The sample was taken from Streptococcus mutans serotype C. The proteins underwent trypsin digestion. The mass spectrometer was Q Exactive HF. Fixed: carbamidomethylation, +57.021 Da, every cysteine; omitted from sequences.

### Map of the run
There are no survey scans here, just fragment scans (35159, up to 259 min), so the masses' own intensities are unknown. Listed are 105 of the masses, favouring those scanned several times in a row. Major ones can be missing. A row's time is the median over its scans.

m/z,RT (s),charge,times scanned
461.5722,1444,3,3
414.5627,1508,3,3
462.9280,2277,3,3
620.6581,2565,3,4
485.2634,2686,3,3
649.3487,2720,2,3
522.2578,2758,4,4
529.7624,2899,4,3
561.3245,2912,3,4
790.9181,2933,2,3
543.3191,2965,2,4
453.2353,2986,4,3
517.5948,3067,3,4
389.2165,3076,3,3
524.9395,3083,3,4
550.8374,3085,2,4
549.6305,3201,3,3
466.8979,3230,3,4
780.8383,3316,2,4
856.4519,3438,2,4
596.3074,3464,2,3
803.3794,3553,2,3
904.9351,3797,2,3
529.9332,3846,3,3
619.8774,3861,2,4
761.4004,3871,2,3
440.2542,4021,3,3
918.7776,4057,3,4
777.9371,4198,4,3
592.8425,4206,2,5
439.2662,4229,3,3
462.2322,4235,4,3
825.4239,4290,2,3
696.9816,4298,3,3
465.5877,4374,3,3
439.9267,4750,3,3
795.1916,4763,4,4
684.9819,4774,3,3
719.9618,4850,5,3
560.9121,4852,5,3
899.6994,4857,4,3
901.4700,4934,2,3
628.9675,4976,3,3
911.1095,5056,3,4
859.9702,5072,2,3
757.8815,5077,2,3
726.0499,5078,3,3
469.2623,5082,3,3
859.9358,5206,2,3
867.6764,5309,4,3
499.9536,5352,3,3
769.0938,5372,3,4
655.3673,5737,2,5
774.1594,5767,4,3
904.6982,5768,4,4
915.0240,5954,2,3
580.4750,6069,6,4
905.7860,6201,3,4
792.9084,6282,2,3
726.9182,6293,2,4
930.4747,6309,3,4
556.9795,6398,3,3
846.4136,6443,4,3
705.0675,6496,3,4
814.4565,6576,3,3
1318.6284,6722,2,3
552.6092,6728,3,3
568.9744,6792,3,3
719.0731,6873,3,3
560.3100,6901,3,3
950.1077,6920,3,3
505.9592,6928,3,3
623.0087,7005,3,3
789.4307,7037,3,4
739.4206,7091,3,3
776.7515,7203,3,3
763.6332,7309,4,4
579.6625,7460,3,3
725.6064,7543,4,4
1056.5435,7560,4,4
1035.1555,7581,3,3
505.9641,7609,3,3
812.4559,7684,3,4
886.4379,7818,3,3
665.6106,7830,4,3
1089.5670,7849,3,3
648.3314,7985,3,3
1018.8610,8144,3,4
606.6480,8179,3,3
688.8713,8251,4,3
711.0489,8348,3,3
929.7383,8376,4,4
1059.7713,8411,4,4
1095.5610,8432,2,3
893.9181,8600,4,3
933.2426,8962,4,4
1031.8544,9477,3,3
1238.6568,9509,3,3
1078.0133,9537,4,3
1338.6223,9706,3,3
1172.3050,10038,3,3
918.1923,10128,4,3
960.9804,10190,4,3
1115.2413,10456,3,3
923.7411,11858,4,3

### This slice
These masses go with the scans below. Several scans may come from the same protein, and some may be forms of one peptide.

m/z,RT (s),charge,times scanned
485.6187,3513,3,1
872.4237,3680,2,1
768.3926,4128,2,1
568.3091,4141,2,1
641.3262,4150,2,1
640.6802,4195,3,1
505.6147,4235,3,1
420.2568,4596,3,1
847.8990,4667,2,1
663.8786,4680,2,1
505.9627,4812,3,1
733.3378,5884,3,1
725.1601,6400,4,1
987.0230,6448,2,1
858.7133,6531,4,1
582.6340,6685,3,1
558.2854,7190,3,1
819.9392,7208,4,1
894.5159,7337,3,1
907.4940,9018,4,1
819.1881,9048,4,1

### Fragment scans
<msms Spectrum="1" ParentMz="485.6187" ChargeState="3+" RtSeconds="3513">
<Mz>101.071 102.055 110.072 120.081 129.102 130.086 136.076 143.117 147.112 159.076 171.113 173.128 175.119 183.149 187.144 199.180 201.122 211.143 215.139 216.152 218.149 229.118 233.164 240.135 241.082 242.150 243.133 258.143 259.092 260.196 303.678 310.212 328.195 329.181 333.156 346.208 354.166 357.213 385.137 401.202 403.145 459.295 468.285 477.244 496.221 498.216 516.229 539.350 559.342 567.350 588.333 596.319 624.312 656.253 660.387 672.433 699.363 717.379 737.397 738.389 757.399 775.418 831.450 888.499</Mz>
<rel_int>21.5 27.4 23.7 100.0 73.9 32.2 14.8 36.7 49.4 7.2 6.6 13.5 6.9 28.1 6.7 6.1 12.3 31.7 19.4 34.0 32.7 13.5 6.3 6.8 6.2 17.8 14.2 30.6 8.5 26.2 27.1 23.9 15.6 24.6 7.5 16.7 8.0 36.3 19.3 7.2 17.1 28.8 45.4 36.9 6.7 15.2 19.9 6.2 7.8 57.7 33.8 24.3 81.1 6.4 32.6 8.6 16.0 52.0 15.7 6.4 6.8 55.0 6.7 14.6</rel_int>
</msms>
Sequence: KEPIVLDGTEIIK
P(correct): 0.99
Protein: Ribonuclease R (rnr, A0AAX1K3B3)
Annotated peaks:
129.102 → y1-H2O
567.350 → b5
775.418 → y7
147.112 → y1
468.285 → b4
660.387 → y6
130.086 → y1-NH3
258.143 → b2
102.055 → immonium E
260.196 → y2
310.212 → int(PIV)
403.145 → int(DGTE)
888.499 → y8
401.202 → int(GTEI)
240.135 → b2-H2O
757.399 → y7-H2O
187.144 → y3^2+
539.350 → a5

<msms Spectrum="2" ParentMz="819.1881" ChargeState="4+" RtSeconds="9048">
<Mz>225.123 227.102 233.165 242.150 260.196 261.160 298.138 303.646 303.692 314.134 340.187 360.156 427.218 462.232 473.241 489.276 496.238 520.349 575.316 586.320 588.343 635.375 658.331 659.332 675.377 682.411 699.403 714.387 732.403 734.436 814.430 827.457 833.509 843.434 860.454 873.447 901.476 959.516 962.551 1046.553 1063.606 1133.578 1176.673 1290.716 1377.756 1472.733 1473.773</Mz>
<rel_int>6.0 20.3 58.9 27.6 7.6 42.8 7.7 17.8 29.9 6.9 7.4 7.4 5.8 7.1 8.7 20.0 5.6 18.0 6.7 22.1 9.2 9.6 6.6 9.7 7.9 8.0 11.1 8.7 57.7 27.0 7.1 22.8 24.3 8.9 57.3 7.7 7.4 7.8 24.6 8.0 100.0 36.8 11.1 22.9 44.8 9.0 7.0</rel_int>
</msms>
Sequence: IQPDFLIIDSIQTVMSPEISSVQGSVSQVR
P(correct): 0.90
Protein: DNA repair protein RadA (radA, A0AAX1K1T7)
Annotated peaks:
732.403 → y7
860.454 → y8
1133.578 → y11
242.150 → b2
827.457 → b7
586.320 → int(PDFLI)
489.276 → y4
699.403 → int(PDFLII)
588.343 → y5
843.434 → y8-NH3
714.387 → b6
473.241 → int(PDFL)
1046.553 → y10
675.377 → y6
959.516 → y9
360.156 → int(PDF)
340.187 → int(PEI)
314.134 → int(SPE)
225.123 → b2-NH3
427.218 → int(SPEI)

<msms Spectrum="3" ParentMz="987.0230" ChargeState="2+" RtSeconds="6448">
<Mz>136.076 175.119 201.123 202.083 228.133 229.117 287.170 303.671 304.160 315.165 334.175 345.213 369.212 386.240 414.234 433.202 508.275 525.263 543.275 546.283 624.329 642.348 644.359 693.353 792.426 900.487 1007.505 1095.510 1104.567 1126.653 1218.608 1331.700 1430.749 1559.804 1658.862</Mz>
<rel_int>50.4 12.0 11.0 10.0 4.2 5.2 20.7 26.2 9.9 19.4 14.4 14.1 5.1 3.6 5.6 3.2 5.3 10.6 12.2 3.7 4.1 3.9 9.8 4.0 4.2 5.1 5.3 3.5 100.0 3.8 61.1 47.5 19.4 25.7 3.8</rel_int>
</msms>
Sequence: SGGLVEVLNPSQVFLEER
P(correct): 0.99
Protein: DNA repair protein RadA (radA, A0AAX1K1T7)
Annotated peaks:
1104.567 → y9
1218.608 → y10
1331.700 → y11
1559.804 → y13
287.170 → a4
1430.749 → y12
315.165 → b4
543.275 → b6
175.119 → y1
201.123 → int(VE-CO)
525.263 → b6-H2O
202.083 → b3
304.160 → y2
414.234 → b5
1007.505 → y8
229.117 → int(VE)
792.426 → y6
228.133 → int(LN)
624.329 → b7-H2O
693.353 → y5
642.348 → b7
1658.862 → y14
546.283 → y4
386.240 → a5
433.202 → y3

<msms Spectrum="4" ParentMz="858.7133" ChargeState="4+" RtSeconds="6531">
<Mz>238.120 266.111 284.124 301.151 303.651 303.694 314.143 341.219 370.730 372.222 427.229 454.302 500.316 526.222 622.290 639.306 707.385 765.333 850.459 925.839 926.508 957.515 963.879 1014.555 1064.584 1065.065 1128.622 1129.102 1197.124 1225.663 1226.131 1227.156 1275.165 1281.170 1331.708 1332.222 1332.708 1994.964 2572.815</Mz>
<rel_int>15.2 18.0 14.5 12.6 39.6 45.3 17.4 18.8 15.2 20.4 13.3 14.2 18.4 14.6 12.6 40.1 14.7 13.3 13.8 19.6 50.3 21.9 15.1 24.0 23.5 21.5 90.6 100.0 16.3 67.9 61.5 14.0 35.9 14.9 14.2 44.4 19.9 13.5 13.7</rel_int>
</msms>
Sequence: ETAQNILIVGHGATLTASIQTLLGCEPAQLRR
P(correct): 0.90
Protein: Histidine phosphatase family protein (IGS65_004545, A0AAX1K4N7)
Annotated peaks:
1128.622 → y21^2+
1225.663 → y23^2+
639.306 → b6-H2O
1275.165 → y24^2+
1064.584 → y19^2+
957.515 → y17^2+
925.839 → y26^3+
341.219 → int(NIL)
314.143 → int(AQN)
1197.124 → y22^2+
370.730 → y6^2+
707.385 → y12^2+
526.222 → b5-H2O
284.124 → b3-H2O
454.302 → int(NILI)
1331.708 → y25^2+
850.459 → y24^3+
427.229 → int(AQNI)
301.151 → int(TAQ)

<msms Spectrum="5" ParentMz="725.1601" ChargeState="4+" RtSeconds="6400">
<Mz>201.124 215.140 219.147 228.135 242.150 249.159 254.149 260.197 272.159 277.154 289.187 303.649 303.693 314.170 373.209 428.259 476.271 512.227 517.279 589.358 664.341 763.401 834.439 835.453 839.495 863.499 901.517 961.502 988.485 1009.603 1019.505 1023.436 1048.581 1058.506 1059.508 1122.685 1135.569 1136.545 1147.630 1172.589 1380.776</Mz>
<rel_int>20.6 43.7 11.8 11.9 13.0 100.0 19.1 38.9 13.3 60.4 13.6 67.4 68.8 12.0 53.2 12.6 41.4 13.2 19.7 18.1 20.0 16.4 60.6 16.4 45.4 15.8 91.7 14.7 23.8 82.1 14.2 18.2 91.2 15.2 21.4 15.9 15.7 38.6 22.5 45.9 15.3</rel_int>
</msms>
Sequence: ITGIKPYGAFVQLENGSIGLIHISEIK
P(correct): 0.99
Protein: S1 RNA-binding domain-containing protein (IGS65_005475, A0AAX1K558)
Annotated peaks:
901.517 → b9
1048.581 → b10
1009.603 → y9
839.495 → y7
215.140 → b2
476.271 → y4
260.197 → y2
1147.630 → b11
201.124 → int(SI)
254.149 → b3-H2O
589.358 → y5
763.401 → y21^3+
1122.685 → y10
1380.776 → y13
272.159 → b3
242.150 → int(QL)
228.135 → int(VQ)

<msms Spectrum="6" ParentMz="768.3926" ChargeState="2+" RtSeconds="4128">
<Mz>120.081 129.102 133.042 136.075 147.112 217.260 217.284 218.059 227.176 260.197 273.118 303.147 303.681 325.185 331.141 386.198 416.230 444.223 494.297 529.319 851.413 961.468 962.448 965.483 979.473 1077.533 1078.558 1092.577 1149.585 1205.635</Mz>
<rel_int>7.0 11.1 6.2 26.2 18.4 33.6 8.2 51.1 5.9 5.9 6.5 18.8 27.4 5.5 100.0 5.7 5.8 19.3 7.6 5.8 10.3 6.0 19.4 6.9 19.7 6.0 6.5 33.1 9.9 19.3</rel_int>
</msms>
Sequence: CGLLLQNQDAYLK
P(correct): 0.90
Protein: DNA repair protein RadA (radA, A0AAX1K1T7)
Annotated peaks:
331.141 → b3
218.059 → b2
1092.577 → y9
136.075 → immonium Y
979.473 → y8
962.448 → y8-NH3
444.223 → b4
1205.635 → y10
303.147 → a3
147.112 → y1
129.102 → y1-H2O
851.413 → y7
494.297 → y4
133.042 → a1
961.468 → y8-H2O
227.176 → int(LL)
260.197 → y2
416.230 → a4

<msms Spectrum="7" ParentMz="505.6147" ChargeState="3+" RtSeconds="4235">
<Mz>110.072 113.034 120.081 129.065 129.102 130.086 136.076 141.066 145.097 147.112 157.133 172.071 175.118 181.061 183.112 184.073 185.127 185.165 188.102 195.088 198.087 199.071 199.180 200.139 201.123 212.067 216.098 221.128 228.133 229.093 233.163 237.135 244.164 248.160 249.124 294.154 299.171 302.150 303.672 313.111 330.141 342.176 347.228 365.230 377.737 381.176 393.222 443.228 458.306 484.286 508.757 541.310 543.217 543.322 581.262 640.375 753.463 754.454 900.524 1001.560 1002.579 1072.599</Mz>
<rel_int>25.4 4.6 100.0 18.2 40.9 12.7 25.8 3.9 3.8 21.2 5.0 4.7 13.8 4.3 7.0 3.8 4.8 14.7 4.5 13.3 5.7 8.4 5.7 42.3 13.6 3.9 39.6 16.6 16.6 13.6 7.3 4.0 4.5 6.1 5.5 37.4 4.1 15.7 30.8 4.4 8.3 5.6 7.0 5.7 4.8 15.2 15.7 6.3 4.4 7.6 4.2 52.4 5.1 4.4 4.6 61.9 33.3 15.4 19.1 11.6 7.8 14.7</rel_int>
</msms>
Sequence: TNNIATFIVGHVTK
P(correct): 0.99
Protein: DNA repair protein RadA (radA, A0AAX1K1T7)
Annotated peaks:
120.081 → immonium F
640.375 → y6
541.310 → y5
200.139 → int(NI-CO)
129.102 → y1-H2O
216.098 → b2
294.154 → int(VGH)
753.463 → y7
110.072 → immonium H
147.112 → y1
900.524 → y8
228.133 → int(NI)
221.128 → int(TF-CO)
393.222 → int(VGHV)
302.150 → a3
1072.599 → y10
201.123 → int(VT)
229.093 → int(NN)
195.088 → int(GH)
130.086 → y1-NH3
1001.560 → y9
199.071 → b2-NH3
330.141 → b3
484.286 → y4
183.112 → int(VT-H2O)
347.228 → y3
443.228 → b4
248.160 → y2
198.087 → b2-H2O
342.176 → int(NNI)
249.124 → int(TF)
157.133 → int(IA-CO)
185.127 → int(IA)
188.102 → a2
313.111 → b3-NH3
299.171 → int(NIA)
237.135 → int(HV)

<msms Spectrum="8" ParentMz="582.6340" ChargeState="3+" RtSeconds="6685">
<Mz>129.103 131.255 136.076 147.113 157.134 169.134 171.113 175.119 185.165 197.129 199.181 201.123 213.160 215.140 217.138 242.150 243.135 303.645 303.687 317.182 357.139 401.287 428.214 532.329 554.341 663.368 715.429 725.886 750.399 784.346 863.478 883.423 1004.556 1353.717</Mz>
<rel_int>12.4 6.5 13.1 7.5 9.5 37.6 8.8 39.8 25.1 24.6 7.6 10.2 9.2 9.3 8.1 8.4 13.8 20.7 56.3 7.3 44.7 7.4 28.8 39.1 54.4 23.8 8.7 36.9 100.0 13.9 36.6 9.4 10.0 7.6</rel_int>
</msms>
Sequence: IEGQPGSDVLSMMLLR
P(correct): 0.99
Protein: a variant or close relative of Ribonuclease R (rnr, A0AAX1K3B3)
Annotated peaks:
750.399 → y6
357.139 → int(PGSD)
175.119 → y1
532.329 → y4
863.478 → y7
428.214 → b4
185.165 → int(VL-CO)
663.368 → y5
784.346 → b8
243.135 → b2
201.123 → int(LS)
883.423 → b9
215.140 → a2
213.160 → int(VL)
401.287 → y3

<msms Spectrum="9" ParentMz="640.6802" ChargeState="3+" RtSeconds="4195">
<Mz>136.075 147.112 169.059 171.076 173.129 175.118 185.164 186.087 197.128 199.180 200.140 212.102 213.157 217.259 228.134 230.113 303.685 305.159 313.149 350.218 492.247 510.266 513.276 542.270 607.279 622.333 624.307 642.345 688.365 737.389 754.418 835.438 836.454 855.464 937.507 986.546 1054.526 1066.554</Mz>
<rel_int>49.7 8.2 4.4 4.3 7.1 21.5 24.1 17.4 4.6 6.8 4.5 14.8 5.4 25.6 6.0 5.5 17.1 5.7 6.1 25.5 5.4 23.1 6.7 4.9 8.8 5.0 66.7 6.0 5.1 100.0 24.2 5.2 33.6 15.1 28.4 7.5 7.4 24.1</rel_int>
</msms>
Sequence: VLHYQITQTVINTSFR
P(correct): 0.99
Protein: Ribonuclease R (rnr, A0AAX1K3B3)
Annotated peaks:
737.389 → y6
624.307 → y5
136.075 → immonium Y
836.454 → y7
937.507 → y8
350.218 → b3
754.418 → b6
1066.554 → b9-H2O
185.164 → a2
510.266 → y4
175.118 → y1
855.464 → b7
212.102 → int(TQ-H2O)
607.279 → y5-NH3
513.276 → b4
228.134 → int(IN)
305.159 → y2-NH3
230.113 → int(TQ)
213.157 → b2
492.247 → y4-H2O
542.270 → int(LHYQ)
200.140 → int(IN-CO)

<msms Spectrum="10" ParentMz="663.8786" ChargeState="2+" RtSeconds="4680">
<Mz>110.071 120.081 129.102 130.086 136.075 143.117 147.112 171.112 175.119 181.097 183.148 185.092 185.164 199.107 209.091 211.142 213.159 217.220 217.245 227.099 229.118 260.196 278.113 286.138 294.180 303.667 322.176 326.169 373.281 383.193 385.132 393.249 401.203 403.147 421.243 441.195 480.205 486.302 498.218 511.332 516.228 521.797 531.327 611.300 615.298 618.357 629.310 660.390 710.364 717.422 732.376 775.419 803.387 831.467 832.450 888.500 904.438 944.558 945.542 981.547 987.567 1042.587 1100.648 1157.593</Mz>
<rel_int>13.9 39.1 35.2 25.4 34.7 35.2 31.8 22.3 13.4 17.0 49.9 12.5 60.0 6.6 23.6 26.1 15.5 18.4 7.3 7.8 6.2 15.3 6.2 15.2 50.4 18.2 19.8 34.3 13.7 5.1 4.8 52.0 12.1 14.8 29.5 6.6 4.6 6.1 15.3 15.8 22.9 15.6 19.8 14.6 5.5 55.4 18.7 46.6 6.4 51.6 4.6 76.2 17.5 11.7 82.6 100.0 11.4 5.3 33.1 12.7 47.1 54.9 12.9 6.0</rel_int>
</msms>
Relative to scan 1, this peptide measures about 128.09 Da lighter. The peaks in common include scan 1's y1, y2, y6, y7 and y8.
Sequence: EPIVLDGTEIIK
P(correct): 0.99
Protein: Ribonuclease R (rnr, A0AAX1K3B3)
Annotated peaks:
888.500 → y8
775.419 → y7
987.567 → y9
660.390 → y6
129.102 → y1-H2O
147.112 → y1
421.243 → b4-H2O
130.086 → y1-NH3
209.091 → b2-H2O
322.176 → b3-H2O
260.196 → y2
286.138 → int(LDG)
403.147 → int(DGTE)
373.281 → y3
1100.648 → y10
401.203 → int(GTEI)
227.099 → b2
199.107 → a2

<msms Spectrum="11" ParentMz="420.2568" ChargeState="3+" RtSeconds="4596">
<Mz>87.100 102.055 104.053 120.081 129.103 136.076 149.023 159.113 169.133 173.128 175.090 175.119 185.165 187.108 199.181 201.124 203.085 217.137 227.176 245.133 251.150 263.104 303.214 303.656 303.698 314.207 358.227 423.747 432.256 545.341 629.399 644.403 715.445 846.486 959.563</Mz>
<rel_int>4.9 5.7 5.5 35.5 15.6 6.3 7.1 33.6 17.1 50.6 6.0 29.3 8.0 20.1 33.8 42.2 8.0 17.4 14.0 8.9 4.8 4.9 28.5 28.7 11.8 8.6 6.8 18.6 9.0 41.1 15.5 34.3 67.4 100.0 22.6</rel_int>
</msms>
Sequence: VSLIMAVLEKR
P(correct): 0.99
Protein: DNA repair protein RadA (radA, A0AAX1K1T7)
Annotated peaks:
846.486 → y7
715.445 → y6
173.128 → int(SL-CO)
201.124 → int(SL)
545.341 → y4
644.403 → y5
199.181 → int(LI-CO)
159.113 → a2
175.119 → y1
303.214 → y2
959.563 → y8
187.108 → b2
423.747 → y7^2+
217.137 → int(IM-CO)
227.176 → int(LI)
432.256 → y3
245.133 → int(IM)
314.207 → int(SLI)
203.085 → int(MA)
358.227 → y6^2+
175.090 → int(MA-CO)
102.055 → immonium E
104.053 → immonium M

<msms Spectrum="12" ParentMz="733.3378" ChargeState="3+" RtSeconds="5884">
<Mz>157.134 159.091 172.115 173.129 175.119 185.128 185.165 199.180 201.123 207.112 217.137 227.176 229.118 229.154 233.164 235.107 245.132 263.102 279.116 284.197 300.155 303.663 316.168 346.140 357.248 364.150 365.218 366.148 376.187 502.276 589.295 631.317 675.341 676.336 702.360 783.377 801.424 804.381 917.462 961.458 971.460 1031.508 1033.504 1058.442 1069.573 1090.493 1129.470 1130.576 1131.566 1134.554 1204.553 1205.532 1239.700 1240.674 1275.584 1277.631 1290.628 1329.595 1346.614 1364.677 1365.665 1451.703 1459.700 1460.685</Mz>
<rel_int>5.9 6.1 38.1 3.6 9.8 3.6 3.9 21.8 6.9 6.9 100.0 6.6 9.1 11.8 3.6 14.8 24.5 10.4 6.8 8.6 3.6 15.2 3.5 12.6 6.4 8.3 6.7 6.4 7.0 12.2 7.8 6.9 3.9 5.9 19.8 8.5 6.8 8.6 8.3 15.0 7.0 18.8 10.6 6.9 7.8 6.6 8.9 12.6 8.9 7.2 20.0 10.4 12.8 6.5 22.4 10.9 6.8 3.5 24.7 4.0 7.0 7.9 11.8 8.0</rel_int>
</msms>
Sequence: MIESFMLAANECVAEHFAK
P(correct): 0.99
Protein: Ribonuclease R (rnr, A0AAX1K3B3)
Annotated peaks:
217.137 → a2
1346.614 → y12
245.132 → b2
1275.584 → y11
1204.553 → y10
702.360 → y6
961.458 → y8
235.107 → int(SF)
346.140 → int(ESF-H2O)
502.276 → y4
1459.700 → y13
364.150 → int(ESF)
631.317 → y5
207.112 → int(SF-CO)
201.123 → y2-NH3
801.424 → y7
279.116 → int(FM)
365.218 → y3
1090.493 → y9
366.148 → int(SFM)
157.134 → int(LA-CO)
300.155 → int(VAE)
185.128 → int(LA)
1329.595 → y12-NH3
316.168 → y5^2+

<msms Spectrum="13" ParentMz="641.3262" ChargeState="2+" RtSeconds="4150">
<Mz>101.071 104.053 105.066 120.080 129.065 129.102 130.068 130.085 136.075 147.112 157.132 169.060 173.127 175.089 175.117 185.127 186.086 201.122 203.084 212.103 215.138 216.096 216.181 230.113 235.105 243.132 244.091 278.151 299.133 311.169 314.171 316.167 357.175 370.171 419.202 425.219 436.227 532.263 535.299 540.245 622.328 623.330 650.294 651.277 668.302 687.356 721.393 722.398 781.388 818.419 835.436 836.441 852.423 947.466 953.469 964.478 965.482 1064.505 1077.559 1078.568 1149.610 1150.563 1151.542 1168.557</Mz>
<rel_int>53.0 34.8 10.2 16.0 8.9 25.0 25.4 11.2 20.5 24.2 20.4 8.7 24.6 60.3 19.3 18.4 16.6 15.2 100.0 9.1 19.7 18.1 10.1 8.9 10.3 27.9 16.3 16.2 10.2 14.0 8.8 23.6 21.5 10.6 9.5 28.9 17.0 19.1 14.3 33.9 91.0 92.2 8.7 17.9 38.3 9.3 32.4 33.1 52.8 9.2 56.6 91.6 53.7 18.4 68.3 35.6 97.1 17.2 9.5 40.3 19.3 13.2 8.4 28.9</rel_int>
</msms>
Sequence: ISQTALQDFMK
P(correct): 0.99
Protein: Ribonuclease R (rnr, A0AAX1K3B3)
Annotated peaks:
953.469 → y8
852.423 → y7
101.071 → immonium Q
781.388 → y6
668.302 → y5
104.053 → immonium M
540.245 → y4
1168.557 → y10
425.219 → y3
129.102 → y1-H2O
173.127 → a2
147.112 → y1
357.175 → int(LQD)
532.263 → y9-H2O^2+
651.277 → y5-NH3
1064.505 → y9-NH3
278.151 → y2
120.080 → immonium F
201.122 → b2
311.169 → b3-H2O
130.085 → y1-NH3
650.294 → y5-H2O
1151.542 → y10-NH3

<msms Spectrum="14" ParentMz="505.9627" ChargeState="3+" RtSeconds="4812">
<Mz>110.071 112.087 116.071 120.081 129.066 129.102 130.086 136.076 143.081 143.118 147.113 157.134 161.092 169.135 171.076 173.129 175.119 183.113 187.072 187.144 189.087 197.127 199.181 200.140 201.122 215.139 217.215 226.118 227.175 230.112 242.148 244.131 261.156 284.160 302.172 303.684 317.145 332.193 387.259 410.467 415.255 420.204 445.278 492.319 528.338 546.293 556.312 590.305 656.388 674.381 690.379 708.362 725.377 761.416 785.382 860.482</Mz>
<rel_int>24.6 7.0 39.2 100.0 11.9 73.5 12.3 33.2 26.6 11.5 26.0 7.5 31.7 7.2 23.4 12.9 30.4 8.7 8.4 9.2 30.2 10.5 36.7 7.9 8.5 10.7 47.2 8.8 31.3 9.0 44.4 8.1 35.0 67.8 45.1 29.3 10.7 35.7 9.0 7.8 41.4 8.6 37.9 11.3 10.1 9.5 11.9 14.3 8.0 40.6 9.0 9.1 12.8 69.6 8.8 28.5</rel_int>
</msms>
Sequence: STLLLQVSTQLANK
P(correct): 0.99
Protein: DNA repair protein RadA (radA, A0AAX1K1T7)
Annotated peaks:
129.102 → y1-H2O
761.416 → y7
284.160 → b3-H2O
302.172 → b3
242.148 → int(LQ)
415.255 → b4
674.381 → y6
445.278 → y4
199.181 → int(LL-CO)
332.193 → y3
261.156 → y2
161.092 → a2
227.175 → int(LL)
189.087 → b2
860.482 → y8
147.113 → y1
171.076 → b2-H2O
130.086 → y1-NH3
556.312 → y5-NH3
317.145 → int(STQ)
215.139 → int(TL)
197.127 → int(TL-H2O)
528.338 → b5
187.144 → int(TL-CO)
230.112 → int(TQ)
387.259 → a4
244.131 → y2-NH3
656.388 → b6

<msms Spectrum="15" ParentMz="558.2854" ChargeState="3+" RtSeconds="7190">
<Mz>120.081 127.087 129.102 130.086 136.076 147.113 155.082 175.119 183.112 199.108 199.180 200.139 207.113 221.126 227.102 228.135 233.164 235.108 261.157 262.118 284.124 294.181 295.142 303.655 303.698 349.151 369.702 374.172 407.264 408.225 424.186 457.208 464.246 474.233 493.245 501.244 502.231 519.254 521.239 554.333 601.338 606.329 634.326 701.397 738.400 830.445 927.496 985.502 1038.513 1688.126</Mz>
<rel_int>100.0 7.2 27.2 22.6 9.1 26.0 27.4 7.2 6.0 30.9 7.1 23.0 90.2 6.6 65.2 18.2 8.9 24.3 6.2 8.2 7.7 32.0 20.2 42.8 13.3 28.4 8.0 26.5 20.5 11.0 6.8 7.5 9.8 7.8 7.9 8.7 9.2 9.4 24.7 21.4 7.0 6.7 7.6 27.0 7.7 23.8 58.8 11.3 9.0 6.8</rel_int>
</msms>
Sequence: no peptide assigned
A peptide near this m/z would explain some peaks: SFNLGPEPEFFLFK (3+, m/z 557.95): y1 147.113, b2 235.108, y2 294.181, b3 349.151, y3 407.264, b5 519.254, y4 554.333, y5 701.397, y6 830.445, y7 927.496

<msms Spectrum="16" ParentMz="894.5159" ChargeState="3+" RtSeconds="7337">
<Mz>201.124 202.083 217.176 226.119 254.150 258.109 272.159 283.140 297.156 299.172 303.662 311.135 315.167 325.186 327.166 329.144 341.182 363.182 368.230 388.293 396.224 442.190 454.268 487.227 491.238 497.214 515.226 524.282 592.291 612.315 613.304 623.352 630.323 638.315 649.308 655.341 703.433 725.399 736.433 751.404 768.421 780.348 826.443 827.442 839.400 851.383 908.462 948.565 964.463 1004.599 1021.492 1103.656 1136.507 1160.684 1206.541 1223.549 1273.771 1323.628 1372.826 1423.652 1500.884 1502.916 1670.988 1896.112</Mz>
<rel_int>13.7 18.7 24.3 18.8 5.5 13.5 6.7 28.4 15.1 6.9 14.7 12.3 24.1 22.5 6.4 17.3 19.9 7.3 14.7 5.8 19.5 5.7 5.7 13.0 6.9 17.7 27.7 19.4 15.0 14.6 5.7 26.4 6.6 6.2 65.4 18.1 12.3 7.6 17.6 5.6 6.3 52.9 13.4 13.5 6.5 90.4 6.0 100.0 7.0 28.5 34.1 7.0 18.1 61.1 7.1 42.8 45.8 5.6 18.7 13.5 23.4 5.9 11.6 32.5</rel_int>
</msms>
Sequence: NSLSGLTIPQGIQVIGVTTVSEVLKK
P(correct): 0.90
Protein: DNA repair protein RadA (radA, A0AAX1K1T7)
Annotated peaks:
948.565 → y18^2+
1160.684 → y11
1273.771 → y12
1896.112 → y18
1004.599 → y9
283.140 → int(PQG)
623.352 → int(PQGIQV)
315.167 → b3
1500.884 → y14
396.224 → int(IPQG)
524.282 → int(PQGIQ)
1372.826 → y13
202.083 → b2
655.341 → b7-H2O
297.156 → b3-H2O
703.433 → y6
1670.988 → y16
1103.656 → y10
299.172 → int(QGI)
272.159 → int(GLT)
768.421 → b8-H2O
388.293 → y3
442.190 → b5-NH3
254.150 → int(GLT-H2O)
Likely also present: EAGAWPVQFGTITVSDGIAMGTQGMR (3+, m/z 894.10): b3 258.109, b4 329.144, y3 363.182, y4 491.238, b5 515.226, y6 649.308, y7 780.348, b8 839.400, y8 851.383, y9 964.463, y10 1021.492, y12 1223.549

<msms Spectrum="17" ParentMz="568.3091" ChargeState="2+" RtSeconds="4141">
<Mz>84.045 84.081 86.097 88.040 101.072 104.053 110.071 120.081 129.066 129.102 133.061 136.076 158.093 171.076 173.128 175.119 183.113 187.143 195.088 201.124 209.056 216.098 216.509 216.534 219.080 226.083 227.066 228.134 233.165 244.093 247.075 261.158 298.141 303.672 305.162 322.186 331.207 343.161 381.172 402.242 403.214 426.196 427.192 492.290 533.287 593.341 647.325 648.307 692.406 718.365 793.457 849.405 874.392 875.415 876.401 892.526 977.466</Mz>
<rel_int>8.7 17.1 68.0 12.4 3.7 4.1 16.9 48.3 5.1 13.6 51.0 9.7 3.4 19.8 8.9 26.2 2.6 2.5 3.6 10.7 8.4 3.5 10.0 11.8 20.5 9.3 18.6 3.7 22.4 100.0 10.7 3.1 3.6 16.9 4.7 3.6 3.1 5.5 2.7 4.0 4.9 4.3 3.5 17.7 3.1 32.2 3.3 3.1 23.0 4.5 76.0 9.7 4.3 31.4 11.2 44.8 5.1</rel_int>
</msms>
Sequence: DQVTVTGIFR
P(correct): 0.99
Protein: Ribonuclease R (rnr, A0AAX1K3B3)
Annotated peaks:
244.093 → b2
793.457 → y7
86.097 → immonium L/I
120.081 → immonium F
892.526 → y8
593.341 → y5
175.119 → y1
692.406 → y6
233.165 → int(IF-CO)
227.066 → b2-NH3
492.290 → y4
88.040 → a1
201.124 → int(VT)
226.083 → b2-H2O
173.128 → int(VT-CO)
84.045 → immonium Q-NH3
343.161 → b3
305.162 → y2-NH3
426.196 → b4-H2O
228.134 → int(QV)
101.072 → immonium Q
322.186 → y2
216.098 → a2
158.093 → y1-NH3
261.158 → int(IF)
183.113 → int(VT-H2O)

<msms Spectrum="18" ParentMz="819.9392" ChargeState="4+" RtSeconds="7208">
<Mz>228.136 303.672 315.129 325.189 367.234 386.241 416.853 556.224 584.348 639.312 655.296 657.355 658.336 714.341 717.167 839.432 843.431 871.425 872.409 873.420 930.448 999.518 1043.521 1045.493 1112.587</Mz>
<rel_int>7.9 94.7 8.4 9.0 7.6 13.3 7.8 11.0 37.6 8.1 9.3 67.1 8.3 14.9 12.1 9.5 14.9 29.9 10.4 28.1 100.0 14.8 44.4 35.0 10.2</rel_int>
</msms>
Sequence: ETAQNILIVGHGATLTASIQTLLGCEPAQLR via the M+1 peak
P(correct): 0.55
Protein: Histidine phosphatase family protein (IGS65_004545, A0AAX1K4N7), if the peptide is right
Annotated peaks:
930.448 → y8
1043.521 → y9
584.348 → y5
873.420 → y7
639.312 → b6-H2O

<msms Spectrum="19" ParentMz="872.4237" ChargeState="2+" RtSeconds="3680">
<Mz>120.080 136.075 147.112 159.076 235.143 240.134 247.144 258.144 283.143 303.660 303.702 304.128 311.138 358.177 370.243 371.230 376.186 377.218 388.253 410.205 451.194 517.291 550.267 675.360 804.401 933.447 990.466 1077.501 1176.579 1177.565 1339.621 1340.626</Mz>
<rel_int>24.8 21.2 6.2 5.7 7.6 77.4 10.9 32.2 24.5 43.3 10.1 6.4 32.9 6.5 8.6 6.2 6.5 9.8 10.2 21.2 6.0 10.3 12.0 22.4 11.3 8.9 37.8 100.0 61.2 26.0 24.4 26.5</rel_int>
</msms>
Sequence: GTVFYVSGEESAEQIK
P(correct): 0.99
Protein: DNA repair protein RadA (radA, A0AAX1K1T7)
Annotated peaks:
1077.501 → y10
240.134 → b3-H2O
1176.579 → y11
990.466 → y9
311.138 → int(FY)
258.144 → b3
1340.626 → y12 isotope
120.080 → immonium F
283.143 → int(FY-CO)
1339.621 → y12
675.360 → y6
136.075 → immonium Y
410.205 → int(VFY)
550.267 → b5-H2O
804.401 → y7
247.144 → int(VF)
517.291 → y4
388.253 → y3
933.447 → y8
370.243 → y3-H2O
147.112 → y1
371.230 → y3-NH3
159.076 → b2

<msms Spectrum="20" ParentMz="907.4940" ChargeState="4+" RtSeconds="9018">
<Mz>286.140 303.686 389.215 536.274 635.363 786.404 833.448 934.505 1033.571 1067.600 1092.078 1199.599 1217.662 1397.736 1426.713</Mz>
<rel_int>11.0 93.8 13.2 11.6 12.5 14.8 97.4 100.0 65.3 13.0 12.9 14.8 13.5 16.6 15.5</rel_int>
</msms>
Sequence: LDGATGSAIVVTMEGTRPILAEVQALVTPTVFGNAK
P(correct): 0.90
Protein: DNA repair protein RadA (radA, A0AAX1K1T7)
Annotated peaks:
934.505 → y9
833.448 → y8
1033.571 → y10
1397.736 → b28^2+
786.404 → b9
389.215 → y4
1092.078 → b22^2+
635.363 → y6
536.274 → y5
286.140 → b3

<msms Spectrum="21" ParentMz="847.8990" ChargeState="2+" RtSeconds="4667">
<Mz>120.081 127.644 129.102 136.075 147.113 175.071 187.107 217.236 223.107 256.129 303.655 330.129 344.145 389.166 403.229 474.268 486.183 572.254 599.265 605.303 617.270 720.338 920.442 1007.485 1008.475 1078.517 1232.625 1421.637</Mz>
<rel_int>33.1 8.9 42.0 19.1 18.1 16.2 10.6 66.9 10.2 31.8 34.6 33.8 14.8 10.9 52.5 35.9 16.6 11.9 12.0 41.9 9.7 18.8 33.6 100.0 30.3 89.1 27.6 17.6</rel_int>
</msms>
Sequence: SSVDDLASSLDMAGAQK
P(correct): 0.99
Protein: Ribonuclease R (rnr, A0AAX1K3B3)
Annotated peaks:
1007.485 → y10
1078.517 → y11
403.229 → y4
129.102 → y1-H2O
605.303 → y6
474.268 → y5
330.129 → int(VDD)
920.442 → y9
256.129 → b3-H2O
720.338 → y7
147.113 → y1
1421.637 → y14
486.183 → b5-H2O
175.071 → b2
344.145 → int(DDL)
599.265 → b6-H2O
389.166 → b4
187.107 → int(SV)
617.270 → b6

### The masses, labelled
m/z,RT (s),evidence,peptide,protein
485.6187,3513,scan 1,KEPIVLDGTEIIK,rnr
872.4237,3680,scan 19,GTVFYVSGEESAEQIK,radA
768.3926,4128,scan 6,CGLLLQNQDAYLK,radA
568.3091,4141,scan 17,DQVTVTGIFR,rnr
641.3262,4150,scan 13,ISQTALQDFMK,rnr
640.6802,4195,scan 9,VLHYQITQTVINTSFR,rnr
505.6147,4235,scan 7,TNNIATFIVGHVTK,radA
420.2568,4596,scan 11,VSLIMAVLEKR,radA
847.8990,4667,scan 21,SSVDDLASSLDMAGAQK,rnr
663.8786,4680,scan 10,EPIVLDGTEIIK,rnr
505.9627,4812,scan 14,STLLLQVSTQLANK,radA
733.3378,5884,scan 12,MIESFMLAANECVAEHFAK,rnr
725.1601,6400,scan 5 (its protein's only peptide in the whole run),ITGIKPYGAFVQLENGSIGLIHISEIK,S1 RNA-binding domain-containing protein (A0AAX1K558) (rests on one peptide)
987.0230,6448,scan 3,SGGLVEVLNPSQVFLEER,radA
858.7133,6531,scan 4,ETAQNILIVGHGATLTASIQTLLGCEPAQLRR,Histidine phosphatase family protein (A0AAX1K4N7)
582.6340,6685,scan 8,IEGQPGSDVLSMMLLR,a variant or close relative of rnr
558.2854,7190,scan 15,no label,-
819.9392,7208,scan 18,ETAQNILIVGHGATLTASIQTLLGCEPAQLR via the M+1 peak (uncertain),"Histidine phosphatase family protein (A0AAX1K4N7), if the peptide is right"
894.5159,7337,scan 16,NSLSGLTIPQGIQVIGVTTVSEVLKK,radA
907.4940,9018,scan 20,LDGATGSAIVVTMEGTRPILAEVQALVTPTVFGNAK,radA
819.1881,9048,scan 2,IQPDFLIIDSIQTVMSPEISSVQGSVSQVR,radA

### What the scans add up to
- Scans 1, 8, 9, 10, 12, 13, 17 and 21: 8 peptides of Ribonuclease R (rnr, A0AAX1K3B3) or of its close relatives.
- Scans 2, 3, 6, 7, 11, 14, 16, 19 and 20: 9 peptides of DNA repair protein RadA (radA, A0AAX1K1T7). These scans cover residues 115-144, 175-204, 216-229, 280-333, 344-367 and 438-463 of its 466 residues.